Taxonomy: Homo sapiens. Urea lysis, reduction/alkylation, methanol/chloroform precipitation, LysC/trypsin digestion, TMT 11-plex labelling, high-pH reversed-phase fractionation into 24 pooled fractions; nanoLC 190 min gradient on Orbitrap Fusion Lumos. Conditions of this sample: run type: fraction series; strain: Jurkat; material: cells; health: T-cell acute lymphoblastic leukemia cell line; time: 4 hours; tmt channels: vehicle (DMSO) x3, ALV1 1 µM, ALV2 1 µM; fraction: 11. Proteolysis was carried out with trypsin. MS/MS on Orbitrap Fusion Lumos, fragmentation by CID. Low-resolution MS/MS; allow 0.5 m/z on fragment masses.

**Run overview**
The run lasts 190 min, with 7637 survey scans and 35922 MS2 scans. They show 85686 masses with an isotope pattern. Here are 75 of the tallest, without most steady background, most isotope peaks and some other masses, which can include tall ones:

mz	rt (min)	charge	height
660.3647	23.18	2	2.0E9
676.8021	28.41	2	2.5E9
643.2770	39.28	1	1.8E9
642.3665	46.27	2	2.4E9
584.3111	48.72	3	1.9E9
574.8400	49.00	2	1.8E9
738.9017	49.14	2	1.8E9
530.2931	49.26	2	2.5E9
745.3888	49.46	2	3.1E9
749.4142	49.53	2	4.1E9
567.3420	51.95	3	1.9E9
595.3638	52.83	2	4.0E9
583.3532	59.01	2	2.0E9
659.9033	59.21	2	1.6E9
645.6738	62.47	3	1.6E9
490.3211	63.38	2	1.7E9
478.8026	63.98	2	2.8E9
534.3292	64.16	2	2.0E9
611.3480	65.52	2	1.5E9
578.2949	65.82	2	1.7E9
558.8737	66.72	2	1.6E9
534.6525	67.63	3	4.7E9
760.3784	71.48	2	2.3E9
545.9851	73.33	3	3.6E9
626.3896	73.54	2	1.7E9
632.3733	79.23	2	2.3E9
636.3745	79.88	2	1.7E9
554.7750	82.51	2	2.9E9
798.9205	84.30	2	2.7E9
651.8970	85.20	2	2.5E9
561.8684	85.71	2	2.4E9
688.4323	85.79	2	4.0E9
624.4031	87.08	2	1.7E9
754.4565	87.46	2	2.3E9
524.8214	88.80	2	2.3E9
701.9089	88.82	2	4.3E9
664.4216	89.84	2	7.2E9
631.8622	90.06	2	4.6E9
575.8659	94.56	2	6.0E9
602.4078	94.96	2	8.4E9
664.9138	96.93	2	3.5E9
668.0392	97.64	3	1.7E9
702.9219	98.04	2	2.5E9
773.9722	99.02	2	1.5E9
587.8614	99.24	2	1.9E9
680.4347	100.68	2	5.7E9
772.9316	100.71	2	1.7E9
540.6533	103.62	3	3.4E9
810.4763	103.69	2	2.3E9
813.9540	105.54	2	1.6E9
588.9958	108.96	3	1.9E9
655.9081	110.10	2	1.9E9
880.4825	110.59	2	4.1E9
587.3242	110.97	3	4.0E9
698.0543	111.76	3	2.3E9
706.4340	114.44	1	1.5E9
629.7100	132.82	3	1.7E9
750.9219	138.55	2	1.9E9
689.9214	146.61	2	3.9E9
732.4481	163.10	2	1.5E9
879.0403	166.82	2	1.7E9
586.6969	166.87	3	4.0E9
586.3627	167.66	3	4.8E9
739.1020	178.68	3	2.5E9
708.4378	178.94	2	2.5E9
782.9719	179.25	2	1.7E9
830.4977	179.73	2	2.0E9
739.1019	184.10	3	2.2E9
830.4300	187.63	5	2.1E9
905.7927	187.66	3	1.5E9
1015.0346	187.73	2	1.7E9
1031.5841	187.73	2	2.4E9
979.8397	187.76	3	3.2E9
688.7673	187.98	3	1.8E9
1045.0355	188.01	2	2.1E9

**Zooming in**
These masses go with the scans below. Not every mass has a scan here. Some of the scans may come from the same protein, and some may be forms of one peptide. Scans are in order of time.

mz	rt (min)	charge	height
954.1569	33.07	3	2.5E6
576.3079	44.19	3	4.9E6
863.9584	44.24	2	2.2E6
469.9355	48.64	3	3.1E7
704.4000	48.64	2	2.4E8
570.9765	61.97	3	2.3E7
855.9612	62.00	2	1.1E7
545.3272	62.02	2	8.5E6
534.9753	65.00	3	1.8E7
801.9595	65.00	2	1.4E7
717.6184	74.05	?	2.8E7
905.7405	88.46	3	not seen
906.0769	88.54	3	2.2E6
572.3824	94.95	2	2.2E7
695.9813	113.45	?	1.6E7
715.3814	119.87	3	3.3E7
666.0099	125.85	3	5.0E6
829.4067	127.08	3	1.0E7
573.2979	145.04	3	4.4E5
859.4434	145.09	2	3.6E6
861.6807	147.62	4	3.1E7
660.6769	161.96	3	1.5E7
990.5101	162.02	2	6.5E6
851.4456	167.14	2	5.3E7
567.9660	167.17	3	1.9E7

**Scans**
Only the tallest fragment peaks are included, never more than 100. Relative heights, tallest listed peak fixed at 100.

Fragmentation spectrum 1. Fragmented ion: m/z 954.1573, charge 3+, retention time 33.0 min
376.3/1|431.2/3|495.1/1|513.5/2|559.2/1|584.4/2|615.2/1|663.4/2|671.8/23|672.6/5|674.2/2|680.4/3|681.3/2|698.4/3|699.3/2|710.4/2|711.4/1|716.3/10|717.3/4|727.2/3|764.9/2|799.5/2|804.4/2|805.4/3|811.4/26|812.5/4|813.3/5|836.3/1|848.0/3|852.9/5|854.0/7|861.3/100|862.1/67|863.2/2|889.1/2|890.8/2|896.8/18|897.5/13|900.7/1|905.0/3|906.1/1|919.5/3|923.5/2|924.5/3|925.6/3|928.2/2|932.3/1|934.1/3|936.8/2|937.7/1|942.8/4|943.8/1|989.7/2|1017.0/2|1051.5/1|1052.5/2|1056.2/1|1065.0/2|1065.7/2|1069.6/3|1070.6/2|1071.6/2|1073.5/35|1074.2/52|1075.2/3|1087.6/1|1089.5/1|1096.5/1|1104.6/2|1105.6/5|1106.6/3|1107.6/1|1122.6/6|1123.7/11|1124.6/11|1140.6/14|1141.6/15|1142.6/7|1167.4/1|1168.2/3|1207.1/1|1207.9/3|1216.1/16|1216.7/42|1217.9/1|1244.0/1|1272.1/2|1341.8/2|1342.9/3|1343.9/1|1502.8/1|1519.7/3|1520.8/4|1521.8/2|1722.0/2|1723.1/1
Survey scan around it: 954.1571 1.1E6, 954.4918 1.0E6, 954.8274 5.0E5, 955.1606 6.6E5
Peaks accounted for: 584.4 (y3 +AHK[TMT6plex]); 671.8 (y10(2+)); 861.3 (y14(2+)); 896.8 (y15(2+) +A); 1073.5 (y18(2+) +PQQ); 1123.7 (y19(2+) +T); 1216.1 (y21(2+) +PS); 431.2 (b4); 716.3 (b7 +PST); 813.3 (b8 +P); 1069.6 (b10 +QQ); 1140.6 (b11 +A); 1519.7 (b15); 698.4 (b7-18); 924.5 (b9-17); 1122.6 (b11-18); 717.3 (b7 13C); 1070.6 (b10 13C)
Best candidate: SSQQPSTPQQAPPGQPQQGTFVAHK[TMT6plex] (confidence 99%)
Source protein: Zinc finger CCCH domain-containing protein 18 (ZC3H18, Q86VM9)

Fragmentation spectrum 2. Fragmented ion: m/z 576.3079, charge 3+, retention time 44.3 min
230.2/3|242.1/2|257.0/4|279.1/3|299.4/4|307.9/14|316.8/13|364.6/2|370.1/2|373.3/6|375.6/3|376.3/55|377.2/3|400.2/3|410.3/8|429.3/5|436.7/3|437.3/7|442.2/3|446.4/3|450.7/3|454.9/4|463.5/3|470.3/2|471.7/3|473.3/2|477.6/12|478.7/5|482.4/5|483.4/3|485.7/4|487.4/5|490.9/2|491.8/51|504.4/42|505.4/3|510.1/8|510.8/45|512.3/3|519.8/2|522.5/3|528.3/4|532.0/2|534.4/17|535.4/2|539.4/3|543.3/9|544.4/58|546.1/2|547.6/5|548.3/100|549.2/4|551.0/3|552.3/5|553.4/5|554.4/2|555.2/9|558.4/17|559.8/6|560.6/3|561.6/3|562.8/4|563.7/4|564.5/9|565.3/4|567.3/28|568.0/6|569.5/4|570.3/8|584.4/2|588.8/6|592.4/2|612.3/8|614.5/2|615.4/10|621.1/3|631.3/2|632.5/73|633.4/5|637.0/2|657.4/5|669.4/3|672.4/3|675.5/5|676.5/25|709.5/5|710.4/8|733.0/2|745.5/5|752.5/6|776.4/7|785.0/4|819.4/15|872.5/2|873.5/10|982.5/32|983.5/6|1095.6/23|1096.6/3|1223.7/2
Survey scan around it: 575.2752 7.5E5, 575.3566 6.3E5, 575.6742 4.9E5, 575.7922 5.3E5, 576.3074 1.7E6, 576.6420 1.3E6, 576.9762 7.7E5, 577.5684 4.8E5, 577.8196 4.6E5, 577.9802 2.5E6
Peaks accounted for: 376.3 (y1 +K[TMT6plex]); 504.4 (y2 +Q); 632.5 (y3 +Q); 316.8 (y3(2+)); 745.5 (y4 +I); 454.9 (y5(2+) +Y); 657.4 (y8(2+) +EEM[Oxidation]); 543.3 (b3 +[TMT6plex]-SPE); 672.4 (b4 +E); 819.4 (b5 +M[Oxidation]); 410.3 (b5(2+)); 982.5 (b6 +Y); 491.8 (b6(2+)); 1095.6 (b7 +I); 548.3 (b7(2+)); 1223.7 (b8 +Q); 612.3 (b8(2+)); 676.5 (b9(2+) +Q); 487.4 (y2-17); 614.5 (y3-18); 615.4 (y3-17); 377.2 (y1 13C); 505.4 (y2 13C); 633.4 (y3 13C); 983.5 (b6 13C); 1096.6 (b7 13C)
Best candidate: [TMT6plex]-SPEEM[Oxidation]YIQQK[TMT6plex] (confidence 99%)
Source protein: Beta-catenin-interacting protein 1 (CTNNBIP1, Q9NSA3)

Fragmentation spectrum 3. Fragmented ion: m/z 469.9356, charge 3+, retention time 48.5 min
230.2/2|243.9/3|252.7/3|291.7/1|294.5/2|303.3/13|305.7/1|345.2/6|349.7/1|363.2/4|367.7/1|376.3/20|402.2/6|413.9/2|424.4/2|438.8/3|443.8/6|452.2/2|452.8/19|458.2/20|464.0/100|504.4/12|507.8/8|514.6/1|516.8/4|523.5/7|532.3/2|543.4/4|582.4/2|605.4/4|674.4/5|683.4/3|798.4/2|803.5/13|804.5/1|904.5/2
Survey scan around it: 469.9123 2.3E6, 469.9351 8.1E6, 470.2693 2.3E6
Peaks accounted for: 376.3 (y1 +K[TMT6plex]); 504.4 (y2 +Q); 252.7 (y2(2+)); 605.4 (y3 +T); 303.3 (y3(2+)); 543.4 (b3 +[TMT6plex]-IAE); 674.4 (b4 +M); 803.5 (b5 +E); 402.2 (b5(2+)); 904.5 (b6 +T); 452.8 (b6(2+)); 516.8 (b7(2+) +Q); 443.8 (b6-18(2+)); 507.8 (b7-18(2+)); 464.0 (prec-18(3+)); 804.5 (b5 13C)
Best candidate: [TMT6plex]-IAEMETQK[TMT6plex] (confidence 90%)
Source protein: Structural maintenance of chromosomes protein 4 (SMC4, Q9NTJ3)

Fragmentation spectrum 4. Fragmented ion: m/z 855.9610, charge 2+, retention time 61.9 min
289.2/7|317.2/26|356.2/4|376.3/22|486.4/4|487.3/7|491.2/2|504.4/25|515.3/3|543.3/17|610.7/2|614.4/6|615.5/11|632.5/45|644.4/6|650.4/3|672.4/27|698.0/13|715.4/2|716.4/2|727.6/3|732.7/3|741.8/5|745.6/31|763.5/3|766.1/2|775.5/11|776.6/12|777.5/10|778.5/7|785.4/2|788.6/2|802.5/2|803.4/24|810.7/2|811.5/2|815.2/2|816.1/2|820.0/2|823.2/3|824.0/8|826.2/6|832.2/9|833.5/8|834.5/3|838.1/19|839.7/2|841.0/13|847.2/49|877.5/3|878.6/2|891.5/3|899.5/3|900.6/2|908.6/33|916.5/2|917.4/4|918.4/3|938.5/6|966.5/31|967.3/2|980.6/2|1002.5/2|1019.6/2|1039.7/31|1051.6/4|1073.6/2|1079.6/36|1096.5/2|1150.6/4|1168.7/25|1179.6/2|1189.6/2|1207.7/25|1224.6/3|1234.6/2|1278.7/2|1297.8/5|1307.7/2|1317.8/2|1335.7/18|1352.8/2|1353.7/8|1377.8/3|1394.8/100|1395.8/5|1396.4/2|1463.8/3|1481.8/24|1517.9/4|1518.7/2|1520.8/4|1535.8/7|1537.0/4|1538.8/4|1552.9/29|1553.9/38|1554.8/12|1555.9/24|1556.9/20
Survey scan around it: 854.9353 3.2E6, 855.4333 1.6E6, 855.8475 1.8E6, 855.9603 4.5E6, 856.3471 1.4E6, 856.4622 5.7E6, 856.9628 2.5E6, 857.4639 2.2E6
Against scan 2, the neutral mass is about 15.99 Da lighter. Recurring here: that scan's b3, b4, y1, y2, y3 and y4. Shifted by that mass: that scan's b5 to 803.4, b6 to 966.5, b7 to 1079.6, b8 to 1207.7.
Peaks accounted for: 376.3 (y1 +K[TMT6plex]); 504.4 (y2 +Q); 632.5 (y3 +Q); 745.6 (y4 +I); 908.6 (y5 +Y); 1039.7 (y6 +M); 1168.7 (y7 +E); 1297.8 (y8 +E); 1394.8 (y9 +P); 698.0 (y9(2+)); 317.2 (b1 +[TMT6plex]-S); 543.3 (b3 +PE); 672.4 (b4 +E); 803.4 (b5 +M); 966.5 (b6 +Y); 1079.6 (b7 +I); 1207.7 (b8 +Q); 1335.7 (b9 +Q); 486.4 (y2-18); 487.3 (y2-17); 614.4 (y3-18); 615.5 (y3-17); 1150.6 (y7-18); 1377.8 (y9-17); 785.4 (b5-18); 1189.6 (b8-18); 1317.8 (b9-18); 289.2 (a1); 515.3 (a3); 644.4 (a4); 775.5 (a5); 938.5 (a6); 1051.6 (a7); 1179.6 (a8); 1307.7 (a9); 847.2 (prec-18(2+)); 1395.8 (y9 13C)
Best candidate: [TMT6plex]-SPEEMYIQQK[TMT6plex] (confidence 99%)
Source protein: Beta-catenin-interacting protein 1 (CTNNBIP1, Q9NSA3)

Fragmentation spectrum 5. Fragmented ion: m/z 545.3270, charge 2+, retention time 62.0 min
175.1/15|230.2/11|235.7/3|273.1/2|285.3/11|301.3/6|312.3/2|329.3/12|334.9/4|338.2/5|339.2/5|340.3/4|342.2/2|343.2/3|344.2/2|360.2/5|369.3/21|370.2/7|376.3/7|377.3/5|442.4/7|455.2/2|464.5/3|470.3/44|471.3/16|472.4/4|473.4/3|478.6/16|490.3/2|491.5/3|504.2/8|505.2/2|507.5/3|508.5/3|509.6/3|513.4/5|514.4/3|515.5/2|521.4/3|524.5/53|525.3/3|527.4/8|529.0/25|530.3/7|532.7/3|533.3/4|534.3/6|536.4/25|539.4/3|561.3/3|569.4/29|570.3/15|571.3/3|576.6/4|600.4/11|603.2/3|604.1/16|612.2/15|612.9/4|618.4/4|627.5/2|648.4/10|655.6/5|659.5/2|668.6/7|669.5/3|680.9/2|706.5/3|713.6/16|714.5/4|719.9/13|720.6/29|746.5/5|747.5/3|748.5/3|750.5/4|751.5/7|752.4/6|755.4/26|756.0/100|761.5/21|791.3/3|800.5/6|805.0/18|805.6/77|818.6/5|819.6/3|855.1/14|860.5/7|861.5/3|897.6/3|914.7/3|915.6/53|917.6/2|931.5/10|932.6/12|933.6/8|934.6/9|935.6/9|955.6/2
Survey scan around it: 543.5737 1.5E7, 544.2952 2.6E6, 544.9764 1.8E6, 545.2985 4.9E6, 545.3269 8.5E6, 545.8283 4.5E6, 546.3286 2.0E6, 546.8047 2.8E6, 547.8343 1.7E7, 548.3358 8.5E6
Peaks accounted for: 175.1 (y1 +R); 490.3 (y4 +LSD); 561.3 (y5 +A); 648.4 (y6 +S); 761.5 (y7 +L); 329.3 (b1 +[TMT6plex]-V); 442.4 (b2 +L); 600.4 (b4 +SA); 713.6 (b5 +L); 800.5 (b6 +S); 915.6 (b7 +D); 273.1 (y2-17); 360.2 (y3-17); 897.6 (b7-18); 301.3 (a1); 536.4 (prec-18(2+)); 714.5 (b5 13C)
Best candidate: [TMT6plex]-VLSALSDR (confidence 99%)
Source protein: Gamma-tubulin complex component 6 (TUBGCP6, Q96RT7)

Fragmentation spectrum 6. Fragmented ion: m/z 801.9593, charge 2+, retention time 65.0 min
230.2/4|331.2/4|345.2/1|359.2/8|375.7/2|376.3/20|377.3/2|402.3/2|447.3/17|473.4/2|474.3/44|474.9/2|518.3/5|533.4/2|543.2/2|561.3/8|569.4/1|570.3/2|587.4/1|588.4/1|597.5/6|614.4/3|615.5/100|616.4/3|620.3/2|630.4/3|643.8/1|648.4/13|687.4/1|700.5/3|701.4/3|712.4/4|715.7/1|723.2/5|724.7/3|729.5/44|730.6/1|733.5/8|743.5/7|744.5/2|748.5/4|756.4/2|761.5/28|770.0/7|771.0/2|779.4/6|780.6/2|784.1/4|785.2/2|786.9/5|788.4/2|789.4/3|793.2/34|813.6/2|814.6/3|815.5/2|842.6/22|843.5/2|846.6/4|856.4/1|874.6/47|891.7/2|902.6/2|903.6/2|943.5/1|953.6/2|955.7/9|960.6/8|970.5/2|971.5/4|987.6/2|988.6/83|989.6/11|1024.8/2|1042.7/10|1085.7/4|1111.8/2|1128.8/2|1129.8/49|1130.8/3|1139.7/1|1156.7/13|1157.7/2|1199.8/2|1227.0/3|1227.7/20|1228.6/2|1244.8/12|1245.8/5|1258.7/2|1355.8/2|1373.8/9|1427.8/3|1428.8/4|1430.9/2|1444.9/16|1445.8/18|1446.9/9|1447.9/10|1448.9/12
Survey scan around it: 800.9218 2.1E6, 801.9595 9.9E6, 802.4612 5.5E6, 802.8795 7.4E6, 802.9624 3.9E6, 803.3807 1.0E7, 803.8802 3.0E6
Peaks accounted for: 376.3 (y1 +K[TMT6plex]); 447.3 (y2 +A); 518.3 (y3 +A); 615.5 (y4 +P); 729.5 (y5 +N); 842.6 (y6 +L); 955.7 (y7 +L); 1042.7 (y8 +S); 1129.8 (y9 +S); 1244.8 (y10 +D); 359.2 (b1 +[TMT6plex]-E); 474.3 (b2 +D); 561.3 (b3 +S); 648.4 (b4 +S); 761.5 (b5 +L); 874.6 (b6 +L); 988.6 (b7 +N); 1085.7 (b8 +P); 1156.7 (b9 +A); 1227.7 (b10 +A); 597.5 (y4-18); 712.4 (y5-17); 1024.8 (y8-18); 630.4 (b4-18); 743.5 (b5-18); 970.5 (b7-18); 971.5 (b7-17); 331.2 (a1); 733.5 (a5); 846.6 (a6); 960.6 (a7); 1128.8 (a9); 1199.8 (a10); 793.2 (prec-18(2+)); 377.3 (y1 13C); 616.4 (y4 13C); 730.6 (y5 13C); 744.5 (b5-18 13C); 843.5 (y6 13C); 989.6 (b7 13C); 1130.8 (y9 13C); 1157.7 (b9 13C); 1228.6 (b10 13C); 1245.8 (y10 13C)
Best candidate: [TMT6plex]-EDSSLLNPAAK[TMT6plex] (confidence 99%)
Source protein: Transcription initiation factor TFIID subunit 11 (TAF11, Q15544)

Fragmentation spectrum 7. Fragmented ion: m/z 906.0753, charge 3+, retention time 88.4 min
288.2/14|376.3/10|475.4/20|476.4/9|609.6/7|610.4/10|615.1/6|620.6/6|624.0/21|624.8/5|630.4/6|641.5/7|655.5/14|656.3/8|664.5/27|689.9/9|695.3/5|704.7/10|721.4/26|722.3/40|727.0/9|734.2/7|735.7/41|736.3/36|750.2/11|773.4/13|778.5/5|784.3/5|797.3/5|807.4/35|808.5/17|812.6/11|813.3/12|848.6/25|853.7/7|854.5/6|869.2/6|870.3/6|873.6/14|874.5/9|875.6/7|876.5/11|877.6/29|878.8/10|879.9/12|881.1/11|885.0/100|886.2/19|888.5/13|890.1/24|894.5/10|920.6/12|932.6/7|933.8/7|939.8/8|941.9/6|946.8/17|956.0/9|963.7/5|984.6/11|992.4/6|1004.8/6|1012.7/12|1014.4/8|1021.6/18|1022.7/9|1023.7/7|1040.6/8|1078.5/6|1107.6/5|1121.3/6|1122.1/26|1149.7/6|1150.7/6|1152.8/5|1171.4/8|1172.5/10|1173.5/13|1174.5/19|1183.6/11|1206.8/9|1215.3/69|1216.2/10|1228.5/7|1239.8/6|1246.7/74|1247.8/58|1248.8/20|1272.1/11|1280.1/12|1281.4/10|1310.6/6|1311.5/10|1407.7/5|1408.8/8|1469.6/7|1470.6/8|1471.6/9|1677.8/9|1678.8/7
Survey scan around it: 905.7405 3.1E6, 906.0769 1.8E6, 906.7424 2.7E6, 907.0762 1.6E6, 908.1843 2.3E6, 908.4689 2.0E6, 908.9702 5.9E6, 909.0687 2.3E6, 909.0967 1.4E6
Peaks accounted for: 376.3 (y1 +K[TMT6plex]); 475.4 (y2 +V); 807.4 (y5 +GC[Carbamidomethyl]D); 920.6 (y6 +I); 1021.6 (y7 +T); 1149.7 (y9 +GA); 1246.7 (y10 +P); 624.0 (y10(2+)); 1012.7 (b6); 1172.5 (b7 +C[Carbamidomethyl]); 655.5 (b8(2+) +H); 1469.6 (b9 +C[Carbamidomethyl]); 735.7 (b9(2+)); 1121.3 (b17(2+)); 984.6 (a6); 812.6 (b11(2+) or b4); 476.4 (y2 13C); 808.5 (y5 13C); 1022.7 (y7 13C); 1247.8 (y10 13C); 1470.6 (b9 13C)
Best candidate: [TMT6plex]-C[Carbamidomethyl]MMC[Carbamidomethyl]SLC[Carbamidomethyl]HC[Carbamidomethyl]PGATIGC[Carbamidomethyl]DVK[TMT6plex] as its M+1 isotope (confidence 99%)
Source protein: a variant or close relative of PHD finger protein 6 (PHF6, Q8IWS0)

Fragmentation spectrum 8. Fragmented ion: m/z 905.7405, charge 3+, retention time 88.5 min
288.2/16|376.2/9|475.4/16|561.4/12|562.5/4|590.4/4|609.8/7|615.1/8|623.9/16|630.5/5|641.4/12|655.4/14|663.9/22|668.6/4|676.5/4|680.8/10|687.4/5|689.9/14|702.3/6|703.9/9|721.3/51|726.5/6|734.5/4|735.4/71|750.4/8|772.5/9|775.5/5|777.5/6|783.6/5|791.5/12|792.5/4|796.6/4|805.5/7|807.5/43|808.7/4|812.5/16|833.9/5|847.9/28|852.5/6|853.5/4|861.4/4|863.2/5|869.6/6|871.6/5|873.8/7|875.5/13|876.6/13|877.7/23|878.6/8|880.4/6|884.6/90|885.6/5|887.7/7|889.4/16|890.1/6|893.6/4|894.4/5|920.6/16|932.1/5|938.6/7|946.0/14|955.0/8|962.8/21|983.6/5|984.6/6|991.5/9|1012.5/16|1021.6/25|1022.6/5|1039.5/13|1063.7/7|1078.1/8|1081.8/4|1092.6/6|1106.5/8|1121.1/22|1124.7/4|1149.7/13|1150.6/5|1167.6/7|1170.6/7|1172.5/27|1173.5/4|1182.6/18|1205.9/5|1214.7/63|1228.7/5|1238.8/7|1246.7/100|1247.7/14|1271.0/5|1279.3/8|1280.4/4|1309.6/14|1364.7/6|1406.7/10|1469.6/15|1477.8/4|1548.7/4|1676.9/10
Peaks accounted for: 376.2 (y1 +K[TMT6plex]); 475.4 (y2 +V); 590.4 (y3 +D); 750.4 (y4 +C[Carbamidomethyl]); 807.5 (y5 +G); 920.6 (y6 +I); 1021.6 (y7 +T); 1092.6 (y8 +A); 1149.7 (y9 +G); 1246.7 (y10 +P); 623.9 (y10(2+)); 1406.7 (y11 +C[Carbamidomethyl]); 703.9 (y11(2+)); 772.5 (y12(2+) +H); 852.5 (y13(2+) +C[Carbamidomethyl]); 1012.5 (b6); 1172.5 (b7 +C[Carbamidomethyl]); 1309.6 (b8 +H); 655.4 (b8(2+)); 1469.6 (b9 +C[Carbamidomethyl]); 735.4 (b9(2+)); 847.9 (b12(2+) +PGA); 955.0 (b14(2+) +TI); 983.6 (b15(2+) +G); 1063.7 (b16(2+) +C[Carbamidomethyl]); 1121.1 (b17(2+) +D); 1170.6 (b18(2+) +V); 1228.7 (y10-18); 1548.7 (b10-18); 889.4 (b13-18(2+)); 946.0 (b14-18(2+)); 812.5 (b11(2+) or b4); 808.7 (y5 13C); 1022.6 (y7 13C); 1150.6 (y9 13C); 1173.5 (b7 13C); 1247.7 (y10 13C)
Best candidate: [TMT6plex]-C[Carbamidomethyl]MMC[Carbamidomethyl]SLC[Carbamidomethyl]HC[Carbamidomethyl]PGATIGC[Carbamidomethyl]DVK[TMT6plex] (confidence 99%)
Source protein: a variant or close relative of PHD finger protein 6 (PHF6, Q8IWS0)

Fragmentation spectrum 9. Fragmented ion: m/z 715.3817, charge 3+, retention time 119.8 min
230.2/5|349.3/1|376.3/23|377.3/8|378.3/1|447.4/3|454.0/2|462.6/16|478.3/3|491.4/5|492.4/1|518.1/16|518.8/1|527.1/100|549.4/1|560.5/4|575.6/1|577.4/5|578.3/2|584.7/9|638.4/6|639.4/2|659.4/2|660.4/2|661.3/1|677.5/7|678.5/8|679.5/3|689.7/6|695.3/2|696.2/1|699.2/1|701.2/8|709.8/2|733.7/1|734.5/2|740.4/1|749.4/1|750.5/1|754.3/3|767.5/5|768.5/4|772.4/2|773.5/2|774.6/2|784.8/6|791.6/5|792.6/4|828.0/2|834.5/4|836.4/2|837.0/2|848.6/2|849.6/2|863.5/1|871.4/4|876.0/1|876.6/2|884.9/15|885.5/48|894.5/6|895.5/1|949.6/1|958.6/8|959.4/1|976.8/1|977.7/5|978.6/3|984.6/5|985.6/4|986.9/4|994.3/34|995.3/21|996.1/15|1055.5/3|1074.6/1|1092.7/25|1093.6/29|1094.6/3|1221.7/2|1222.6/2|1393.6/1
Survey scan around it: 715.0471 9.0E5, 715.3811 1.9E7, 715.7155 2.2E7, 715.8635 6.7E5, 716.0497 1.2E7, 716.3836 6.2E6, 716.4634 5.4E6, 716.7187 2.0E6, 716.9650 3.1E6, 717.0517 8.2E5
Peaks accounted for: 376.3 (y1 +K[TMT6plex]); 491.4 (y2 +D); 638.4 (y3 +F); 767.5 (y4 +E); 462.6 (y5(2+) +R); 527.1 (y6(2+) +E); 677.5 (y9(2+) +GED); 478.3 (b2 +[TMT6plex]-FT); 577.4 (b3 +V); 678.5 (b4 +T); 791.6 (b5 +I); 848.6 (b6 +G); 977.7 (b7 +E); 1092.7 (b8 +D); 1221.7 (b9 +E); 773.5 (b5-18); 884.9 (y13(2+) or b13(2+)); 492.4 (y2 13C); 578.3 (b3 13C); 639.4 (y3 13C); 679.5 (b4 13C); 978.6 (b7 13C)
Best candidate: [TMT6plex]-FTVTIGEDEREFDK[TMT6plex] (confidence 99%)
Source protein: Zinc finger CCCH domain-containing protein 18 (ZC3H18, Q86VM9)

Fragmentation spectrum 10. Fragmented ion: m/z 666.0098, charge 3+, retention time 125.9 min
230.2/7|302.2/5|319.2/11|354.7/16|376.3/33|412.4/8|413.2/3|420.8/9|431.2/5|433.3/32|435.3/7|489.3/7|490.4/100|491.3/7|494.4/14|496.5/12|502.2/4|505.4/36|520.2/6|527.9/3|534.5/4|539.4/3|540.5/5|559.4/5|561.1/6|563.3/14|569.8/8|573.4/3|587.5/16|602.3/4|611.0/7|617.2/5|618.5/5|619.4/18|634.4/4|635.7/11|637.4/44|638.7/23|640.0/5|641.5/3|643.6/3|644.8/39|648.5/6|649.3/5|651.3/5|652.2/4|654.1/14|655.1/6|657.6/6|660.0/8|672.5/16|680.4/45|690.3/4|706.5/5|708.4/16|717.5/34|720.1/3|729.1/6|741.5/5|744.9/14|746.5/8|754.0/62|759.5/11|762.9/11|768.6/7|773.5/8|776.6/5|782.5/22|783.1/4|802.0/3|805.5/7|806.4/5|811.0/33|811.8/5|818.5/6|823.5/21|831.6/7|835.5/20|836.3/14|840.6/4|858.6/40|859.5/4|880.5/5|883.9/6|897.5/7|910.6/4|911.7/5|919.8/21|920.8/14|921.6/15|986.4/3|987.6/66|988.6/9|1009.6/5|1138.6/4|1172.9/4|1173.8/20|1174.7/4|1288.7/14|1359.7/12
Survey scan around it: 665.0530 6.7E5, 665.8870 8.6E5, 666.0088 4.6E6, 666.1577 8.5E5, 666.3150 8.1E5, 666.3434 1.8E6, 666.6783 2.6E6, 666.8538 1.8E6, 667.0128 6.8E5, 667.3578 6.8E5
Peaks accounted for: 376.3 (y1 +K[TMT6plex]); 433.3 (y2 +G); 490.4 (y3 +G); 637.4 (y4 +M[Oxidation]); 319.2 (y4(2+)); 708.4 (y5 +A); 354.7 (y5(2+)); 823.5 (y6 +D); 1009.6 (y7 +W); 505.4 (y7(2+)); 1138.6 (y8 +E); 569.8 (y8(2+)); 559.4 (b3 +[TMT6plex]-VDD); 672.5 (b4 +L); 759.5 (b5 +S); 858.6 (b6 +V); 987.6 (b7 +E); 494.4 (b7(2+)); 1173.8 (b8 +W); 587.5 (b8(2+)); 1288.7 (b9 +D); 644.8 (b9(2+)); 1359.7 (b10 +A); 680.4 (b10(2+)); 754.0 (b11(2+) +M[Oxidation]); 782.5 (b12(2+) +G); 811.0 (b13(2+) +G); 805.5 (y6-18); 496.5 (y7-18(2+)); 741.5 (b5-18); 840.6 (b6-18); 744.9 (b11-18(2+)); 619.4 (y9(2+) or y4-18); 660.0 (prec-18(3+)); 491.3 (y3 13C); 859.5 (b6 13C); 988.6 (b7 13C); 1174.7 (b8 13C)
Best candidate: [TMT6plex]-VDDLSVEWDAM[Oxidation]GGK[TMT6plex] (confidence 99%)
Source protein: Fibronectin type III and SPRY domain-containing protein 1 (FSD1, Q9BTV5)

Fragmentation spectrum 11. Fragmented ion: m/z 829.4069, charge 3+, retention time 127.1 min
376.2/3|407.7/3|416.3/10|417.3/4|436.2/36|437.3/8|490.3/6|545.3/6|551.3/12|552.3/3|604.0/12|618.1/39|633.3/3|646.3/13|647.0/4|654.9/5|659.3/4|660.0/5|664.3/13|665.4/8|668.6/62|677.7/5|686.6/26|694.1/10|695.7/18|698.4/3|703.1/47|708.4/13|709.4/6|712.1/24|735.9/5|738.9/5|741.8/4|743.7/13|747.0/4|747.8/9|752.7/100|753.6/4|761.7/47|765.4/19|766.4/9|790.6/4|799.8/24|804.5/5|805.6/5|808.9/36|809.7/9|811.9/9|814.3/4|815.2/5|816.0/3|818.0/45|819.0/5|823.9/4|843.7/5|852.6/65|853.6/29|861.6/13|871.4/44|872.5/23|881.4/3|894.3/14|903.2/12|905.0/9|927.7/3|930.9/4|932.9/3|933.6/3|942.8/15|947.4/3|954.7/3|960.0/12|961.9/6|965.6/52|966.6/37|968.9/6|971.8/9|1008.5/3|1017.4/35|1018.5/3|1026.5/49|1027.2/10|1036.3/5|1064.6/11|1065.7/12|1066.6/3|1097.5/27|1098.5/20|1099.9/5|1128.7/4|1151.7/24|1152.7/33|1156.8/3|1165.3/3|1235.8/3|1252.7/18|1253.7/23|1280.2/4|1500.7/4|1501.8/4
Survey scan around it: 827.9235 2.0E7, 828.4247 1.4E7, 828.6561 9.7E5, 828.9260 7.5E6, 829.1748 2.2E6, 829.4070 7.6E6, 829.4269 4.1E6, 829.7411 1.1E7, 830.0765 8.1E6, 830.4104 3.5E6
Peaks accounted for: 436.2 (y4); 551.3 (y5 +D); 664.3 (y6 +I); 765.4 (y7 +T); 965.6 (y9 +LS); 1064.6 (y10 +V); 1151.7 (y11 +S); 1252.7 (y12 +T); 695.7 (y13(2+) +H); 971.8 (y17(2+)); 416.3 (b2 +[TMT6plex]-AD); 545.3 (b3 +E); 708.4 (b4 +Y); 871.4 (b5 +Y); 1097.5 (b7 +PE); 618.1 (b8(2+) +H); 668.6 (b9(2+) +T); 712.1 (b10(2+) +S); 761.7 (b11(2+) +V); 818.0 (b12(2+) +L); 861.6 (b13(2+) +S); 1026.5 (b16(2+) +TID); 1156.8 (b19(2+) +FGG); 686.6 (y13-18(2+)); 1027.2 (y18-18(2+)); 703.1 (b10-18(2+)); 903.2 (b14-18(2+)); 852.6 (y8 or b13-18(2+)); 417.3 (b2 13C); 437.3 (y4 13C); 552.3 (y5 13C); 709.4 (b4 13C); 766.4 (y7 13C); 872.5 (b5 13C); 966.6 (y9 13C); 1098.5 (b7 13C)
Best candidate: [TMT6plex]-ADEYYPEHTSVLSTIDFGGR (confidence 99%)
Source protein: Rho GTPase-activating protein 5 (ARHGAP5, Q13017)

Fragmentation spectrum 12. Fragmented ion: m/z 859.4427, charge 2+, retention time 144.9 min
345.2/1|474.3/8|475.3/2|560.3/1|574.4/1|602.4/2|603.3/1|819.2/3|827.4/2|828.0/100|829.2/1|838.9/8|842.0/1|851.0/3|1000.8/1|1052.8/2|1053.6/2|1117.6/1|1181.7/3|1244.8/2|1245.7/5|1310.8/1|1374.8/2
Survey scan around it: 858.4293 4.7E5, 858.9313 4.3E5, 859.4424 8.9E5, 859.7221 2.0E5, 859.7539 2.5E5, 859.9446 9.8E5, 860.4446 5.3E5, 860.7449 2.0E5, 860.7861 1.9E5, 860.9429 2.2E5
Peaks accounted for: 345.2 (y3 +GIR); 602.4 (b3 +[TMT6plex]-EDQ); 574.4 (a3); 603.3 (b3 13C)
Best candidate: [TMT6plex]-EDQPWM[Oxidation]VIEGIR (confidence 90%)
Source protein: Fibronectin type III and SPRY domain-containing protein 1 (FSD1, Q9BTV5)

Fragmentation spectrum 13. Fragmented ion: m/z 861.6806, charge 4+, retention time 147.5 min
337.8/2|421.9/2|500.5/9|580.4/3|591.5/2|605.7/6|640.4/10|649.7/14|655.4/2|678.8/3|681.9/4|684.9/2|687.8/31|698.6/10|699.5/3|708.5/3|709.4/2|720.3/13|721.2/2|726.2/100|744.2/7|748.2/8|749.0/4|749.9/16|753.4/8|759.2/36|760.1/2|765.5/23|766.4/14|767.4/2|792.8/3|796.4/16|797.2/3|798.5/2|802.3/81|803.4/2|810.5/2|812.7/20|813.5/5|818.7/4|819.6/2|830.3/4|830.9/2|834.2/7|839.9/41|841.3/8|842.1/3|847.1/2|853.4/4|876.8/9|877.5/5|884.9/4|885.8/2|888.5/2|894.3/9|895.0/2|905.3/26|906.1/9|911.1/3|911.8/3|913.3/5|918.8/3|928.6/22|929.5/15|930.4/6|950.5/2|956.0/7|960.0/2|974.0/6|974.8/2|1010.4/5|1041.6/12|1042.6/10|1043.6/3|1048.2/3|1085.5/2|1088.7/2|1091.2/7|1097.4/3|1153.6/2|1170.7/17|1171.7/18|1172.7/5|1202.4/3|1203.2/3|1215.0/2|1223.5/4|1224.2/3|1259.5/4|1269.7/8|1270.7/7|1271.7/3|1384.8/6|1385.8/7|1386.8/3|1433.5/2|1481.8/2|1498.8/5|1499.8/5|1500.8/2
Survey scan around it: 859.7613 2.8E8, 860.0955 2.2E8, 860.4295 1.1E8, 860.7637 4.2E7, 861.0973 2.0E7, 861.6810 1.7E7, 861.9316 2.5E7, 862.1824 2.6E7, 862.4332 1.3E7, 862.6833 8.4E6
Peaks accounted for: 580.4 (y4); 708.5 (y5 +Q); 765.5 (y6 +G); 928.6 (y7 +Y); 1041.6 (y8 +L); 1170.7 (y9 +E); 1269.7 (y10 +V); 1384.8 (y11 +D); 1498.8 (y12 +N); 749.9 (y12(2+)); 818.7 (y13(2+) +H); 847.1 (y14(2+) +G); 911.1 (y16(2+) +GA); 1223.5 (y21(2+)); 1385.8 (y24(2+) +PVE); 500.5 (b6(2+)); 698.6 (b9(2+) +PLW); 748.2 (b10(2+) +V); 812.7 (b11(2+) +E); 876.8 (b13(2+) +GA); 905.3 (b14(2+) +G); 649.7 (b15(3+) +H); 687.8 (b16(3+) +N); 726.2 (b17(3+) +D); 759.2 (b18(3+) +V); 753.4 (b4-18); 766.4 (y6 13C); 929.5 (y7 13C); 1042.6 (y8 13C); 1270.7 (y10 13C); 1499.8 (y12 13C)
Best candidate: [TMT6plex]-C[Carbamidomethyl]QRPVEPLWVEGAGHNDVELYGQYLER (confidence 99%)
Source protein: Alpha/beta hydrolase domain-containing protein 17B (ABHD17B, Q5VST6)

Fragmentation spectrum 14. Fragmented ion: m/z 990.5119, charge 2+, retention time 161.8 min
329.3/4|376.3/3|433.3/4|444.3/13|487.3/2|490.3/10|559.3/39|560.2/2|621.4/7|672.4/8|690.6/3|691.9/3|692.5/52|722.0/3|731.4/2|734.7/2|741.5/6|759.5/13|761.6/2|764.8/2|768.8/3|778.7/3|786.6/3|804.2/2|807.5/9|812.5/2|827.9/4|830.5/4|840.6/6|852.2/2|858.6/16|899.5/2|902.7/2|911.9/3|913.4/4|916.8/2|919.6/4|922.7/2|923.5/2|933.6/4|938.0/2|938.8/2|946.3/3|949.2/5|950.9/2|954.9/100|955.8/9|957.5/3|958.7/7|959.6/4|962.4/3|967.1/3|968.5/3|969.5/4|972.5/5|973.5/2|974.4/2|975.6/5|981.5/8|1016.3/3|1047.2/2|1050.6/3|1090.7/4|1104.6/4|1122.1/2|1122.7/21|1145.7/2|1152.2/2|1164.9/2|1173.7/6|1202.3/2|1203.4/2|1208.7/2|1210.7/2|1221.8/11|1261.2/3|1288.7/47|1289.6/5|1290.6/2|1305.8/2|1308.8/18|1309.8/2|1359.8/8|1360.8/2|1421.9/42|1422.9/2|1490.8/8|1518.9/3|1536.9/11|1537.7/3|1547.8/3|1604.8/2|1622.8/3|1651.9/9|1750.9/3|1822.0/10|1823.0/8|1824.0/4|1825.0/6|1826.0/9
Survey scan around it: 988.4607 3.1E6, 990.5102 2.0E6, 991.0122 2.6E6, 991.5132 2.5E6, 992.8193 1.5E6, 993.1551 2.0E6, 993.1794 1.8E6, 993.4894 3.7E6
Compared with scan 10, the neutral mass is about 16.00 Da lighter. The peaks in common include scan 10's b5, b6, b8, b9, b10, y1, y2 and y3. Moved by the same mass: scan 10's y4 to 621.4, y5 to 692.5, y6 to 807.5, y8 to 1122.7.
Peaks accounted for: 376.3 (y1 +K[TMT6plex]); 433.3 (y2 +G); 490.3 (y3 +G); 621.4 (y4 +M); 692.5 (y5 +A); 807.5 (y6 +D); 1122.7 (y8 +EW); 1221.8 (y9 +V); 1308.8 (y10 +S); 1421.9 (y11 +L); 1536.9 (y12 +D); 1651.9 (y13 +D); 329.3 (b1 +[TMT6plex]-V); 444.3 (b2 +D); 559.3 (b3 +D); 672.4 (b4 +L); 759.5 (b5 +S); 858.6 (b6 +V); 1173.7 (b8 +EW); 1288.7 (b9 +D); 1359.8 (b10 +A); 1490.8 (b11 +M); 1547.8 (b12 +G); 1604.8 (b13 +G); 975.6 (y7-18); 1104.6 (y8-18); 1518.9 (y12-18); 741.5 (b5-18); 840.6 (b6-18); 830.5 (a6); 1145.7 (a8); 560.2 (b3 13C); 1289.6 (b9 13C); 1309.8 (y10 13C); 1360.8 (b10 13C); 1422.9 (y11 13C); 1537.7 (y12 13C)
Best candidate: [TMT6plex]-VDDLSVEWDAMGGK[TMT6plex] (confidence 99%)
Source protein: Fibronectin type III and SPRY domain-containing protein 1 (FSD1, Q9BTV5)

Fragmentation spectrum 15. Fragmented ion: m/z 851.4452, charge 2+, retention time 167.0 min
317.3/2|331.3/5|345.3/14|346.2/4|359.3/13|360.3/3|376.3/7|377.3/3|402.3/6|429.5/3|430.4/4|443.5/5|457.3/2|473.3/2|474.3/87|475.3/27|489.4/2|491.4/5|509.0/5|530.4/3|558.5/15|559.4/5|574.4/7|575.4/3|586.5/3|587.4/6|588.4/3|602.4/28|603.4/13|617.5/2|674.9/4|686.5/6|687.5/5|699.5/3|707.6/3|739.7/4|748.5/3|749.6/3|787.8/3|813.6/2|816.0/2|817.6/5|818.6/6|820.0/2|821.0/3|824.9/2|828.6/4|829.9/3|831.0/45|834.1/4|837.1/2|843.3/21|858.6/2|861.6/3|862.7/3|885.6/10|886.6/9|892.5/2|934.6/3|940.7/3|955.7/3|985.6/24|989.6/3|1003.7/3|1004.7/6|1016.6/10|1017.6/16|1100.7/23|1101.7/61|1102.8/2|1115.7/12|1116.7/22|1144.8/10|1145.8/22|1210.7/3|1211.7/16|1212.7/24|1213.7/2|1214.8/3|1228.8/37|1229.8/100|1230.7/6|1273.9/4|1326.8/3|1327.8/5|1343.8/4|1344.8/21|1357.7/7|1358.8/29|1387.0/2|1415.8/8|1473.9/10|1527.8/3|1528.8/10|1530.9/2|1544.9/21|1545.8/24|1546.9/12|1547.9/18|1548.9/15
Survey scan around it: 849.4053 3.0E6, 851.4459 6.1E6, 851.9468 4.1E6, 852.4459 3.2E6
Peaks accounted for: 345.3 (y3 +GIR); 587.4 (y5 +IE); 686.5 (y6 +V); 817.6 (y7 +M); 1003.7 (y8 +W); 1100.7 (y9 +P); 1228.8 (y10 +Q); 1343.8 (y11 +D); 359.3 (b1 +[TMT6plex]-E); 602.4 (b3 +DQ); 699.5 (b4 +P); 885.6 (b5 +W); 1016.6 (b6 +M); 1115.7 (b7 +V); 1357.7 (b9 +IE); 1527.8 (b11 +GI); 985.6 (y8-18); 1326.8 (y11-17); 331.3 (a1); 574.4 (a3); 474.3 (y4 or b2); 1211.7 (b8-17 or y10-17); 360.3 (b1 13C); 603.4 (b3 13C)
Best candidate: [TMT6plex]-EDQPWMVIEGIR (confidence 99%)
Source protein: Fibronectin type III and SPRY domain-containing protein 1 (FSD1, Q9BTV5)

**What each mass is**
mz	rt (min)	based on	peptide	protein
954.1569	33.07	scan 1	SSQQPSTPQQAPPGQPQQGTFVAHK[TMT6plex]	ZC3H18
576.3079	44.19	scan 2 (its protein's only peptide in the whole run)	[TMT6plex]-SPEEM[Oxidation]YIQQK[TMT6plex]	CTNNBIP1 (rests on one peptide)
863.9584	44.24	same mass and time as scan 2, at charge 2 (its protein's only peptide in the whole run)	[TMT6plex]-SPEEM[Oxidation]YIQQK[TMT6plex]	CTNNBIP1 (rests on one peptide)
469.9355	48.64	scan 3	[TMT6plex]-IAEMETQK[TMT6plex]	SMC4
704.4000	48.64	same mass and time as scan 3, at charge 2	[TMT6plex]-IAEMETQK[TMT6plex]	SMC4
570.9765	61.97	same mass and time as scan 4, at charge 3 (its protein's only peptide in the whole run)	[TMT6plex]-SPEEMYIQQK[TMT6plex]	CTNNBIP1 (rests on one peptide)
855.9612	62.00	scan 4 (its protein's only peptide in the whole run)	[TMT6plex]-SPEEMYIQQK[TMT6plex]	CTNNBIP1 (rests on one peptide)
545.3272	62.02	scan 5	[TMT6plex]-VLSALSDR	TUBGCP6
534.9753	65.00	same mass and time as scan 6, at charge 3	[TMT6plex]-EDSSLLNPAAK[TMT6plex]	TAF11
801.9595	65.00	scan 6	[TMT6plex]-EDSSLLNPAAK[TMT6plex]	TAF11
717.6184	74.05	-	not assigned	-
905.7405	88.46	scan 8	[TMT6plex]-C[Carbamidomethyl]MMC[Carbamidomethyl]SLC[Carbamidomethyl]HC[Carbamidomethyl]PGATIGC[Carbamidomethyl]DVK[TMT6plex]	a variant or close relative of PHF6
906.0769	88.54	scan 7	[TMT6plex]-C[Carbamidomethyl]MMC[Carbamidomethyl]SLC[Carbamidomethyl]HC[Carbamidomethyl]PGATIGC[Carbamidomethyl]DVK[TMT6plex] as its M+1 isotope	a variant or close relative of PHF6
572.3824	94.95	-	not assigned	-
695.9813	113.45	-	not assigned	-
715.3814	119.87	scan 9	[TMT6plex]-FTVTIGEDEREFDK[TMT6plex]	ZC3H18
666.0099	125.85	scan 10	[TMT6plex]-VDDLSVEWDAM[Oxidation]GGK[TMT6plex]	FSD1
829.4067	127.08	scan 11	[TMT6plex]-ADEYYPEHTSVLSTIDFGGR	ARHGAP5
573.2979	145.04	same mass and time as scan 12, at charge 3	[TMT6plex]-EDQPWM[Oxidation]VIEGIR	FSD1
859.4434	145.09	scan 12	[TMT6plex]-EDQPWM[Oxidation]VIEGIR	FSD1
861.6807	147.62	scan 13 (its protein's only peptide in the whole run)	[TMT6plex]-C[Carbamidomethyl]QRPVEPLWVEGAGHNDVELYGQYLER	ABHD17B (rests on one peptide)
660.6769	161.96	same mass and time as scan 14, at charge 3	[TMT6plex]-VDDLSVEWDAMGGK[TMT6plex]	FSD1
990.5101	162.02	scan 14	[TMT6plex]-VDDLSVEWDAMGGK[TMT6plex]	FSD1
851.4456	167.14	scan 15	[TMT6plex]-EDQPWMVIEGIR	FSD1
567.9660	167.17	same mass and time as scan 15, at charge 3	[TMT6plex]-EDQPWMVIEGIR	FSD1

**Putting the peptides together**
- Scans 1 and 9: 2 peptides of Zinc finger CCCH domain-containing protein 18 (ZC3H18, Q86VM9). These scans cover residues 330-343 and 790-814 of its 953 residues.
- Scans 10, 12, 14 and 15: 2 peptides of Fibronectin type III and SPRY domain-containing protein 1 (FSD1, Q9BTV5). These scans cover residues 215-226 and 283-296 of its 496 residues.